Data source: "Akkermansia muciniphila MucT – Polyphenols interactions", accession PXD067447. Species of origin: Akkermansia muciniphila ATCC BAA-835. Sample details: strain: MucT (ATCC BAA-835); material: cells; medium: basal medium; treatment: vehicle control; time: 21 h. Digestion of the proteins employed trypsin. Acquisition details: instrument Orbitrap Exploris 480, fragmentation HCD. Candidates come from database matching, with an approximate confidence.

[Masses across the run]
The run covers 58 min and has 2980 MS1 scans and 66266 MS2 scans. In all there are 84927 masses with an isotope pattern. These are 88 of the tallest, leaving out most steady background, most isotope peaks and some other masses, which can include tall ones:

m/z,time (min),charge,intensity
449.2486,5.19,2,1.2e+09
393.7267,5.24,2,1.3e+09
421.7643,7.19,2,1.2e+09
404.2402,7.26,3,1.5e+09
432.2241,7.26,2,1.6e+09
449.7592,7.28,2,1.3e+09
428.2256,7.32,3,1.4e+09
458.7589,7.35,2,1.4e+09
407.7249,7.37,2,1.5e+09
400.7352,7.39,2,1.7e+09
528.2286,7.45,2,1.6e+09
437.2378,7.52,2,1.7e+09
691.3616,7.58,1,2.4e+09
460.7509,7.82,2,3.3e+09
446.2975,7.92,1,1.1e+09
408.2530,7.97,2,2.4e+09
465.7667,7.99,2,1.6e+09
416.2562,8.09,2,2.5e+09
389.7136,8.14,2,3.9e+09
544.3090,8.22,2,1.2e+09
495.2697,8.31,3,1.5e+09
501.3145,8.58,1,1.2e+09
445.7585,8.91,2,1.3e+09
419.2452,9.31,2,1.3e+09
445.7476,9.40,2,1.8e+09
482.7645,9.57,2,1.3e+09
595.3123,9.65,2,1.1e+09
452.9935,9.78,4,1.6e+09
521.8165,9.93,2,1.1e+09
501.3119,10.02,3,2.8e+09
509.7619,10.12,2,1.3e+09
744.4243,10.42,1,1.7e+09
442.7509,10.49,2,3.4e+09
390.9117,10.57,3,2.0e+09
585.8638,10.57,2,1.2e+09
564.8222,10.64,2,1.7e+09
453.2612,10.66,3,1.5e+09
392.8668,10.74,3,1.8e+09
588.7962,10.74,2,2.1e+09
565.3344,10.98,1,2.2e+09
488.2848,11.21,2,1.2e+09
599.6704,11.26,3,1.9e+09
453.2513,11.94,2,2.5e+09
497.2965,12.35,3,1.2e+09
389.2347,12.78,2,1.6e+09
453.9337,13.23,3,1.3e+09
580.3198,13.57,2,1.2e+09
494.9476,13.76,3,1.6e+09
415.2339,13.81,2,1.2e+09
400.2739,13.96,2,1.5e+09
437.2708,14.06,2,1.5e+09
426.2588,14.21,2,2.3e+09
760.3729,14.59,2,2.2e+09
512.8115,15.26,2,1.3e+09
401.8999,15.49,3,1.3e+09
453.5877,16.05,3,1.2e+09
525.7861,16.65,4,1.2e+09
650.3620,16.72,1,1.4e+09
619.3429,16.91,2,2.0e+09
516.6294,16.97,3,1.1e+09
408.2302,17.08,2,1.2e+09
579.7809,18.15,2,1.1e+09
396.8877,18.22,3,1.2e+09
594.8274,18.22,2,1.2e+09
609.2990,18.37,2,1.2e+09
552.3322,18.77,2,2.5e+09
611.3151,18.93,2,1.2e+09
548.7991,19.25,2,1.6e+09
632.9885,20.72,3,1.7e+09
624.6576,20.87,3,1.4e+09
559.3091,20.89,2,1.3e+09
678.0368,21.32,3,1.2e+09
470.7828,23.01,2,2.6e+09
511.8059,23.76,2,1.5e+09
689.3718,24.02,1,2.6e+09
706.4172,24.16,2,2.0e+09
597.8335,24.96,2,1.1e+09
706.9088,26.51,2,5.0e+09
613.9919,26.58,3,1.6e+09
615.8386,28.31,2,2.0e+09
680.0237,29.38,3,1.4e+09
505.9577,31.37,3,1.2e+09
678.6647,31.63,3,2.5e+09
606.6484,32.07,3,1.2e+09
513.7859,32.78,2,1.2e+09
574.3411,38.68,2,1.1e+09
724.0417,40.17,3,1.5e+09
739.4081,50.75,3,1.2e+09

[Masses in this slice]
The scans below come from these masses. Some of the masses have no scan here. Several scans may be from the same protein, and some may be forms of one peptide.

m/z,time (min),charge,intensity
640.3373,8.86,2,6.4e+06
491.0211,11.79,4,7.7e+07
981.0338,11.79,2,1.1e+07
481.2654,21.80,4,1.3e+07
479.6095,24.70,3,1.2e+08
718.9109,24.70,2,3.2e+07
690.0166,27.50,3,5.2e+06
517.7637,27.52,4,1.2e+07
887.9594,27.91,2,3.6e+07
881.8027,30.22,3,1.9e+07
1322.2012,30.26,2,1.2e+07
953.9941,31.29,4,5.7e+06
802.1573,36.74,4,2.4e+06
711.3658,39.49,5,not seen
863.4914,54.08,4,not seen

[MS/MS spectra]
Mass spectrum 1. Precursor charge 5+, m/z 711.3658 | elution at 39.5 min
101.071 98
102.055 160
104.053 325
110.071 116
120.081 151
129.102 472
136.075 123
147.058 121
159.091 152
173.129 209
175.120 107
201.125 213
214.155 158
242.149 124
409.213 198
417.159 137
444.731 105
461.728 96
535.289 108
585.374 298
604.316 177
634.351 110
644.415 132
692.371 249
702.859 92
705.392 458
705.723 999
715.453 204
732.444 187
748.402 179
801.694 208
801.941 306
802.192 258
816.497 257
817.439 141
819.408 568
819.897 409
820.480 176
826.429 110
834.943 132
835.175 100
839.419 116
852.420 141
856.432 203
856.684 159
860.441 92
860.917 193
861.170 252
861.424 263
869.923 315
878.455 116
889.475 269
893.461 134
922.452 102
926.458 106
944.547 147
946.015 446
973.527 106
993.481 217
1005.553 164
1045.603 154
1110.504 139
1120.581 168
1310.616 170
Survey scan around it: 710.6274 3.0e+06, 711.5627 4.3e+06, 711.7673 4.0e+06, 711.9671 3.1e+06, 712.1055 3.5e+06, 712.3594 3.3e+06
Peptide call: unknown

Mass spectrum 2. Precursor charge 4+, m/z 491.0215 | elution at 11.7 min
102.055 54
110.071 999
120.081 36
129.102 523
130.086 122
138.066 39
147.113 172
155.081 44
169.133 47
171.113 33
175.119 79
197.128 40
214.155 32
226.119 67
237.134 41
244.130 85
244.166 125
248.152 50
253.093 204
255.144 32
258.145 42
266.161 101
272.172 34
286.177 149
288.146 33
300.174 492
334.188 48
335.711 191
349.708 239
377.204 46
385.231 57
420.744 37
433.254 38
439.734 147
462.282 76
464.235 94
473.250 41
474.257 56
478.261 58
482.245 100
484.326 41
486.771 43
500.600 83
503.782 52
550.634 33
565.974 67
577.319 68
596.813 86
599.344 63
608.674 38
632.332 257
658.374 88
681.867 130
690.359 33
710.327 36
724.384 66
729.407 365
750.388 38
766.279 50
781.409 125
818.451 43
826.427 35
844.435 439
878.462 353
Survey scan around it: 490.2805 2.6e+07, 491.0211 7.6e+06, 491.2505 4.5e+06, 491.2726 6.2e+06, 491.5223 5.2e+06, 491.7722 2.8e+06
Peptide call: HKPVHVAADKPGFLSTEK (99%)
Source protein: PEGA domain-containing protein (Amuc_1752, B2UML4)
Fragment assignments: 102.055: Imm-E | 110.071: Imm-H | 120.081: Imm-F | 129.102: y1-H2O | 130.086: y1-NH3 | 147.113: y1 | 155.081: int(PG) | 169.133: int(PV-CO) | 171.113: int(VA) | 197.128: int(PV) | 237.134: int(VH) | 244.130: int(DK) | 248.152: b2-H2O | 258.145: y2-H2O | 266.161: b2 | 300.174: b5++ | 334.188: int(PVH) | 349.708: b6++ | 377.204: y3 | 385.231: b7++ | 420.744: b8++ | 433.254: int(PVHV) | 439.734: y8++ | 462.282: b4 | 464.235: y4 | 478.261: b9++ | 500.600: y14+++ | 503.782: y9++ | 565.974: y16+++ | 577.319: y5 | 596.813: y11++ | 599.344: b5 | 608.674: y17+++ | 632.332: y12++ | 681.867: y13++ | 724.384: y6 | 781.409: y7 | 878.462: y8

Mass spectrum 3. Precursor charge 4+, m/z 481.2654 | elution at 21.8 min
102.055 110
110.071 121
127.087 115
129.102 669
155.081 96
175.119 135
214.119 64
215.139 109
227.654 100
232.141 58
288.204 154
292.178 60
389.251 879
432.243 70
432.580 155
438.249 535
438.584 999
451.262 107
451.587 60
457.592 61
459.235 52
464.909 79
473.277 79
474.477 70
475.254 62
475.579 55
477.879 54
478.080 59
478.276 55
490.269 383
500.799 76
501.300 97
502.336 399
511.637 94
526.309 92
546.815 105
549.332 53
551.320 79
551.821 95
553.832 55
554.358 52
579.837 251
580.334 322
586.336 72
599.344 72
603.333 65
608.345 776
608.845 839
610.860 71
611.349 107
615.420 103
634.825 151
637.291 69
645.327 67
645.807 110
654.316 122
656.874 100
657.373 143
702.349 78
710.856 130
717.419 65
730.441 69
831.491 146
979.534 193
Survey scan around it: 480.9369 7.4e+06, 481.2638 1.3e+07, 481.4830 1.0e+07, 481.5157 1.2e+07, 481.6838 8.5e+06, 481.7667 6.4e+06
Peptide call: NNEKSKDFKTDILTIR (99%)
Source protein: PEGA domain-containing protein (Amuc_1752, B2UML4)
Fragment assignments: 102.055: Imm-E | 175.119: y1 | 288.204: y2 | 389.251: y3 | 502.336: y4 | 553.832: y9++ | 603.333: y15+++ | 611.349: y10++ | 615.420: y5 | 645.807: b11-NH3++ | 654.316: b11++ | 702.349: b12-NH3++ | 710.856: b12++ | 730.441: y6 | 831.491: y7

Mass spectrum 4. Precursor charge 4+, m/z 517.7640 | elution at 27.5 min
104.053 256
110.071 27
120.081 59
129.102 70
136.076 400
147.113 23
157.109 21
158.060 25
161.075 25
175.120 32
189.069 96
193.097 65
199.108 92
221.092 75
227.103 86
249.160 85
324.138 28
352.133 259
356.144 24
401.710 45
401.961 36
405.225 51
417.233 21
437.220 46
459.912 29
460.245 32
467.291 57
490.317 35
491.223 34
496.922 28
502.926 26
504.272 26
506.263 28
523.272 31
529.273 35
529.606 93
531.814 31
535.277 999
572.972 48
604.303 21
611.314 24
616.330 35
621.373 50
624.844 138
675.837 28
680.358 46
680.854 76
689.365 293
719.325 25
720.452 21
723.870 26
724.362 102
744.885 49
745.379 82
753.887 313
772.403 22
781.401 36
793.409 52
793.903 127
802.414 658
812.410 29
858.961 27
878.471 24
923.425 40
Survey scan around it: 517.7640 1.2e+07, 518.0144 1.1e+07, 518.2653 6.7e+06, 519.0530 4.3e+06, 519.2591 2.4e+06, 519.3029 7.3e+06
Peptide call: MGYIPEEGEELRIGRYR (99%)
Source protein: HlyC/CorC family transporter (Amuc_0555, B2UP23)
Fragment assignments: 104.053: Imm-M | 136.076: Imm-Y | 157.109: y1-H2O | 161.075: a2 | 175.120: y1 | 189.069: b2 | 193.097: int(GY-CO) | 199.108: int(PE-CO) | 221.092: int(GY) | 227.103: int(PE) | 324.138: a3 | 352.133: b3 | 356.144: int(PEE) | 459.912: y11+++ | 460.245: y11+++ M+1 | 467.291: y7++ | 502.926: y12+++ | 531.814: y8++ | 535.277: y13+++ | 572.972: y14+++ | 616.330: y10-NH3++ | 624.844: y10++ | 680.358: y11-H2O++ | 680.854: y11-NH3++ | 689.365: y11++ | 744.885: y12-H2O++ | 745.379: y12-NH3++ | 753.887: y12++ | 793.409: y13-H2O++ | 793.903: y13-NH3++ | 802.414: y13++ | 858.961: y14++

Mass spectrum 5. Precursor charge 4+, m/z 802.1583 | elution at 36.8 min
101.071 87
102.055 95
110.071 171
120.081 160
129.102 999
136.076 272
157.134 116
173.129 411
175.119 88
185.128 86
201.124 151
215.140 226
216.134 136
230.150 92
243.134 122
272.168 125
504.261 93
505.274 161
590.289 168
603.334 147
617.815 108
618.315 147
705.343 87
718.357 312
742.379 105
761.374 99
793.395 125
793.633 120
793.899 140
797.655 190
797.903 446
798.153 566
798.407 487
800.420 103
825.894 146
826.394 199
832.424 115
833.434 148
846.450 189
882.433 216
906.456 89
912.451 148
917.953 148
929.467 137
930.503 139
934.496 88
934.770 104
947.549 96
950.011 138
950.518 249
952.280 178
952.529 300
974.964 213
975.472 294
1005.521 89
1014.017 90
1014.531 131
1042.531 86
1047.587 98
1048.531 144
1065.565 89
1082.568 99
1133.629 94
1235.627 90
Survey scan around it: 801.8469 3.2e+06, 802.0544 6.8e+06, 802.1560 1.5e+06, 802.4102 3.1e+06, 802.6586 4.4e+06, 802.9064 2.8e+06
Peptide call: ELTKQEAEISKNALELNDMCVKDVMTPR (99%)
Source protein: HlyC/CorC family transporter (Amuc_0555, B2UP23)
Fragment assignments: 101.071: Imm-Q | 102.055: a1 | 175.119: y1 | 215.140: a2 | 243.134: b2 | 272.168: y2 | 504.261: y4 | 590.289: y10++ | 603.334: y5 | 718.357: y6 | 761.374: y13++ | 797.655: prec-H2O++++ | 797.903: prec-NH3++++ | 798.153: prec-NH3++++ M+1 | 798.407: prec-NH3++++ M+2 | 800.420: b7 | 825.894: y14++ | 826.394: y14++ M+1 | 846.450: y7 | 882.433: y15++ | 917.953: y16++ | 929.467: b8 | 974.964: y17++ | 975.472: y17++ M+1 | 1005.521: b18-NH3++ | 1014.017: b18++ | 1042.531: b9 | 1048.531: y9 | 1235.627: b22-H2O++

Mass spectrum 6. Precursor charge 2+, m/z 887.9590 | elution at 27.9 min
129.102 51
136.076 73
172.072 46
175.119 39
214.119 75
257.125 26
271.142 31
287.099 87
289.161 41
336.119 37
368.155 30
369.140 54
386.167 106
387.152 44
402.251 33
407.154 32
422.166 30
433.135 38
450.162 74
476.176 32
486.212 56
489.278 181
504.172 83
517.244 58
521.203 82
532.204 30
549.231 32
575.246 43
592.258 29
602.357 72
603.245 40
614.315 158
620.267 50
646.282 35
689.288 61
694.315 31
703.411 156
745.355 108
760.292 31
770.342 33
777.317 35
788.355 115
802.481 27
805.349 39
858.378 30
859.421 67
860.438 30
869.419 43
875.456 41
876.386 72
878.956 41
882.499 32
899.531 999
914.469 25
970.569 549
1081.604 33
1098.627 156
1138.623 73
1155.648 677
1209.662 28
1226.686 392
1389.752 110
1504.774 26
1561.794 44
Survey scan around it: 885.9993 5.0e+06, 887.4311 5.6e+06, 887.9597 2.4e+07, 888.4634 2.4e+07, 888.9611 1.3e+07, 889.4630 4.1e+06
Peptide call: VNGDYAGQAPVTLSLNR (99%)
Source protein: PEGA domain-containing protein (Amuc_1752, B2UML4)
Fragment assignments: 136.076: Imm-Y | 172.072: int(NG) | 175.119: y1 | 214.119: b2 | 257.125: int(AGQ) | 271.142: b3 | 287.099: int(NGD) | 289.161: y2 | 336.119: int(GDY) | 368.155: b4-H2O | 369.140: b4-NH3 | 386.167: b4 | 402.251: y3 | 407.154: int(GDYA) | 450.162: int(NGDY) | 489.278: y4 | 532.204: b5-NH3 | 549.231: b5 | 602.357: y5 | 603.245: b6-NH3 | 620.267: b6 | 703.411: y6 | 802.481: y7 | 805.349: b8 | 858.378: b9-H2O | 876.386: b9 | 878.956: prec-H2O++ | 882.499: y8-NH3 | 899.531: y8 | 970.569: y9 | 1081.604: y10-NH3 | 1098.627: y10 | 1138.623: y11-NH3 | 1155.648: y11 | 1209.662: y12-NH3 | 1226.686: y12 | 1389.752: y13 | 1504.774: y14 | 1561.794: y15

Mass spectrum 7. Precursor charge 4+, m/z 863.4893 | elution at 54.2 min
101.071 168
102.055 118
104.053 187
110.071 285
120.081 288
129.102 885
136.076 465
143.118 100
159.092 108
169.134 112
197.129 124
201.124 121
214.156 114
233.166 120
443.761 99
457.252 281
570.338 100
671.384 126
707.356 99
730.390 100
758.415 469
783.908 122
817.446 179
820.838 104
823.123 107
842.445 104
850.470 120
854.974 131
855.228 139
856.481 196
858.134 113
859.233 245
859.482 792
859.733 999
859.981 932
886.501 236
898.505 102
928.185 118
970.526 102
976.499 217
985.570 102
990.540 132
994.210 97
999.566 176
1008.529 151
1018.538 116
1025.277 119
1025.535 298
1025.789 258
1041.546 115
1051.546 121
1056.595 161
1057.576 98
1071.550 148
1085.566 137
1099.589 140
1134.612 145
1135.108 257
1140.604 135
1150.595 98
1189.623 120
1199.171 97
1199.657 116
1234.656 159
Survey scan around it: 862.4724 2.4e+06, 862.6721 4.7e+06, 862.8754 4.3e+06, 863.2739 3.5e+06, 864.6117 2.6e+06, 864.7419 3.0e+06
Peptide call: unassigned

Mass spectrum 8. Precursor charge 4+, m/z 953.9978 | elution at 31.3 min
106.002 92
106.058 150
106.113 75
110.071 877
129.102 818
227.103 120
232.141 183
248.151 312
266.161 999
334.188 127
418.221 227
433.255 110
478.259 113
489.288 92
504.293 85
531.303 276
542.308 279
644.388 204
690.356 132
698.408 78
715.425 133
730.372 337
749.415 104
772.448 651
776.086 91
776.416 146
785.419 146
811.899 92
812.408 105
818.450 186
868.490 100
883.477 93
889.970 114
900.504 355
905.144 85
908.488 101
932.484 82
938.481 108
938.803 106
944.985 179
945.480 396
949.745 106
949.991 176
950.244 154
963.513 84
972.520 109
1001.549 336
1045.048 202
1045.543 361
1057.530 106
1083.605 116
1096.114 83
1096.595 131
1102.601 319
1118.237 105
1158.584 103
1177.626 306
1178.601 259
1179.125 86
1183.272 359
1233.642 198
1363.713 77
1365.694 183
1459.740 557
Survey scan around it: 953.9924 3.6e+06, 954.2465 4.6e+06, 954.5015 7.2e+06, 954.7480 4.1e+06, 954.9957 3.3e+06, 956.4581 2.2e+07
Relative to scan 2, the neutral mass is about 1851.91 Da heavier. Recurring here: scan 2's b2 and b9++. Shifted by that mass, divided by the ion's charge: scan 2's y8++ to 1365.694 (y24++ here), y16+++ to 1183.272 (y32+++ here).
Peptide call: HKPVHVAADKPGFLSTEKTFYPEMTTQGAILWGR (98%)
Source protein: PEGA domain-containing protein (Amuc_1752, B2UML4)
Fragment assignments: 110.071: Imm-H | 227.103: int(PE) | 232.141: y2 | 248.151: b2-H2O | 266.161: b2 | 334.188: int(PVH) | 418.221: y3 | 433.255: int(PVHV) | 478.259: b9++ | 504.293: int(PVHVA) | 531.303: y4 | 542.308: b10++ | 644.388: y5 | 698.408: b6 | 715.425: y6 | 730.372: y13++ | 749.415: b14++ | 772.448: y7 | 785.419: b21+++ | 811.899: y14++ | 883.477: y8-NH3 | 900.504: y8 | 938.481: b9-NH3 | 949.745: prec-NH3++++ | 949.991: prec-NH3++++ M+1 | 950.244: prec-NH3++++ M+2 | 963.513: b18-NH3++ | 1001.549: y9 | 1083.605: b10 | 1102.601: y10 | 1158.584: y20++ | 1177.626: b21++ | 1183.272: y32+++ | 1233.642: y11 | 1365.694: y24++ | 1459.740: y13

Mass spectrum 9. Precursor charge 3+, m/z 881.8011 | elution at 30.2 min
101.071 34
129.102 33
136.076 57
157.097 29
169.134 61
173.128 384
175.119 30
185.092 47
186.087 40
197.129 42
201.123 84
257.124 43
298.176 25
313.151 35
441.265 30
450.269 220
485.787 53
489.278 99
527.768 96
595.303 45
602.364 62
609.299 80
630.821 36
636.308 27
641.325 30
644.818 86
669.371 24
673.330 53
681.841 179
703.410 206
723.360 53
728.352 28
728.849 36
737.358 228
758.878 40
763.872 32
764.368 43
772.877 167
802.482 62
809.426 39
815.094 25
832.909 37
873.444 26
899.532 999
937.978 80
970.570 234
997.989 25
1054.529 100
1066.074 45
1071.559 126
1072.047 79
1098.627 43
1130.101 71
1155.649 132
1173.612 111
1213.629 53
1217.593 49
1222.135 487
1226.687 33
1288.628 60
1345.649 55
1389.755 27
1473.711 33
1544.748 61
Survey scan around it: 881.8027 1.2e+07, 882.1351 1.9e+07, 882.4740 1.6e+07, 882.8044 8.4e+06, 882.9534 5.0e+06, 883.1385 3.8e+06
Against scan 6, the neutral mass is about 868.48 Da heavier. Shared peaks include that scan's y6, y7, y8, y9, y10, y11, y12 and y13.
Peptide call: SIPSGASLRVNGDYAGQAPVTLSLNR (99%)
Source protein: PEGA domain-containing protein (Amuc_1752, B2UML4)
Fragment assignments: 101.071: Imm-Q | 136.076: Imm-Y | 157.097: int(PS-CO) | 169.134: int(PV-CO) | 173.128: a2 | 175.119: y1 | 185.092: int(PS) | 186.087: int(GQ) | 197.129: int(PV) | 201.123: b2 | 257.124: int(AGQ) | 298.176: b3 | 313.151: int(PSGA) | 441.265: y8-H2O++ | 450.269: y8++ | 485.787: y9++ | 489.278: y4 | 602.364: y5 | 703.410: y6 | 802.482: y7 | 815.094: y24+++ | 899.532: y8 | 970.570: y9 | 1066.074: y20++ | 1098.627: y10 | 1130.101: y22++ | 1155.649: y11 | 1173.612: y23++ | 1213.629: y24-NH3++ | 1222.135: y24++ | 1226.687: y12 | 1389.755: y13

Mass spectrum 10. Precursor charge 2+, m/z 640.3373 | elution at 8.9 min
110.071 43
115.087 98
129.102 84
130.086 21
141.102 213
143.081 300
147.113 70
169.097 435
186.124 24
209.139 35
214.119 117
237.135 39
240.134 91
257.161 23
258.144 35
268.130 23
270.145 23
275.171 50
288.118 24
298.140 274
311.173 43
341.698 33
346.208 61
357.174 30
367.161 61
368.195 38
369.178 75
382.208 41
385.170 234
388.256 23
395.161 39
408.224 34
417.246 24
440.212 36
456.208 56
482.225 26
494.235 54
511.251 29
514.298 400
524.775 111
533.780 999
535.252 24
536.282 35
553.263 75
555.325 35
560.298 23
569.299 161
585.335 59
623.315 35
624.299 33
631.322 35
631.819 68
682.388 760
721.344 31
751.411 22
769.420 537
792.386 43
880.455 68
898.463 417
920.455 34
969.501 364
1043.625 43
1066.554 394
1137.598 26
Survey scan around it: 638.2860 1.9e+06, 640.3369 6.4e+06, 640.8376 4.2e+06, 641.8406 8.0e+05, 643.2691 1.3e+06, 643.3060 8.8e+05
Peptide call: AAAPAESPAPAAQK (99%)
Source protein: Metallothionein (Amuc_1311, B2URQ0)
Fragment assignments: 115.087: a2 | 129.102: y1-H2O | 130.086: y1-NH3 | 141.102: int(AP-CO) | 143.081: b2 | 147.113: y1 | 169.097: int(AP) | 186.124: a3 | 214.119: b3 | 240.134: int(AAP) | 257.161: y2-H2O | 258.144: y2-NH3 | 275.171: y2 | 288.118: int(AES) | 298.140: int(PAE) | 311.173: b4 | 341.698: y7++ | 346.208: y3 | 368.195: int(PAAQ) | 369.178: int(APAE) | 382.208: b5 | 385.170: int(PAES) | 408.224: int(PAPAA) | 417.246: y4 | 482.225: int(PAESP) | 511.251: b6 | 514.298: y5 | 524.775: y11-H2O++ | 533.780: y11++ | 536.282: int(PAPAAQ) | 553.263: int(PAESPA) | 560.298: y12-H2O++ | 569.299: y12++ | 585.335: y6 | 631.819: prec-NH3++ | 682.388: y7 | 751.411: y8-H2O | 769.420: y8 | 880.455: y9-H2O | 898.463: y9 | 969.501: y10 | 1066.554: y11 | 1137.598: y12

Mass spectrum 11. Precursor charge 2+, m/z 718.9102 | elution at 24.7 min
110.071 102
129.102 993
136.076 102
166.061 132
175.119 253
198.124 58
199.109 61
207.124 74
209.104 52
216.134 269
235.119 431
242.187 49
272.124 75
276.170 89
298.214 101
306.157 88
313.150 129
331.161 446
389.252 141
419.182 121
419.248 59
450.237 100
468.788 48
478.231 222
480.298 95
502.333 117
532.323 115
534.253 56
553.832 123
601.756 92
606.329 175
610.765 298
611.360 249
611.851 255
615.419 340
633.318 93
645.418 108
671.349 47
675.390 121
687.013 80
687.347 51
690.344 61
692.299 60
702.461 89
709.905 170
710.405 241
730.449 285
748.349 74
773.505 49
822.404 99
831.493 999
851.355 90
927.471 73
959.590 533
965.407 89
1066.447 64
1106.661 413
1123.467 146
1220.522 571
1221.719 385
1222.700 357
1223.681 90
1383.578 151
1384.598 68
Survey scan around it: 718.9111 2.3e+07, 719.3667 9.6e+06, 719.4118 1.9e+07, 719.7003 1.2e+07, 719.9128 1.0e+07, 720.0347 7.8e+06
Against scan 3, the neutral mass is about 485.23 Da lighter. The peaks in common include that scan's y1, y3, y4, y5, y6, y7 and y9++.
Peptide call: SKDFKTDILTIR (99%)
Source protein: PEGA domain-containing protein (Amuc_1752, B2UML4)
Fragment assignments: 175.119: y1 | 198.124: b2-H2O | 199.109: b2-NH3 | 216.134: b2 | 276.170: int(FK) | 313.150: b3-H2O | 331.161: b3 | 389.252: y3 | 450.237: a4 | 478.231: b4 | 480.298: y8++ | 502.333: y4 | 553.832: y9++ | 606.329: b5 | 615.419: y5 | 675.390: y11++ | 690.344: b6-NH3 | 709.905: prec-H2O++ | 710.405: prec-H2O++ M+1 | 730.449: y6 | 822.404: b7 | 831.493: y7 | 959.590: y8 | 1106.661: y9

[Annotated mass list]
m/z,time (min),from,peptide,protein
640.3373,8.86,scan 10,AAAPAESPAPAAQK,Metallothionein (B2URQ0)
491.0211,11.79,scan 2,HKPVHVAADKPGFLSTEK,PEGA domain-containing protein (B2UML4)
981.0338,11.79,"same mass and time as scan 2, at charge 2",HKPVHVAADKPGFLSTEK,PEGA domain-containing protein (B2UML4)
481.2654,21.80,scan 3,NNEKSKDFKTDILTIR,PEGA domain-containing protein (B2UML4)
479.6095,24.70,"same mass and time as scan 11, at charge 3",SKDFKTDILTIR,PEGA domain-containing protein (B2UML4)
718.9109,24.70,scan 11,SKDFKTDILTIR,PEGA domain-containing protein (B2UML4)
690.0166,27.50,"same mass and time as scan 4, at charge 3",MGYIPEEGEELRIGRYR,HlyC/CorC family transporter (B2UP23)
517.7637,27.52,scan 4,MGYIPEEGEELRIGRYR,HlyC/CorC family transporter (B2UP23)
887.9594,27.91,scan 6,VNGDYAGQAPVTLSLNR,PEGA domain-containing protein (B2UML4)
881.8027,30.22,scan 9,SIPSGASLRVNGDYAGQAPVTLSLNR,PEGA domain-containing protein (B2UML4)
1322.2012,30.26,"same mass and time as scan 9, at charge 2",SIPSGASLRVNGDYAGQAPVTLSLNR,PEGA domain-containing protein (B2UML4)
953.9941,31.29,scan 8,HKPVHVAADKPGFLSTEKTFYPEMTTQGAILWGR,PEGA domain-containing protein (B2UML4)
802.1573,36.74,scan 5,ELTKQEAEISKNALELNDMCVKDVMTPR,HlyC/CorC family transporter (B2UP23)
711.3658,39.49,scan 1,not assigned,-
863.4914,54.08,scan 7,not assigned,-

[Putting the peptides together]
- Scans 2, 3, 6, 8, 9 and 11: 6 peptides of PEGA domain-containing protein (Amuc_1752, B2UML4). These scans cover residues 33-108 of its 126 residues.
- Scans 4 and 5: 2 peptides of HlyC/CorC family transporter (Amuc_0555, B2UP23). These scans cover residues 202-229 and 401-417 of its 443 residues.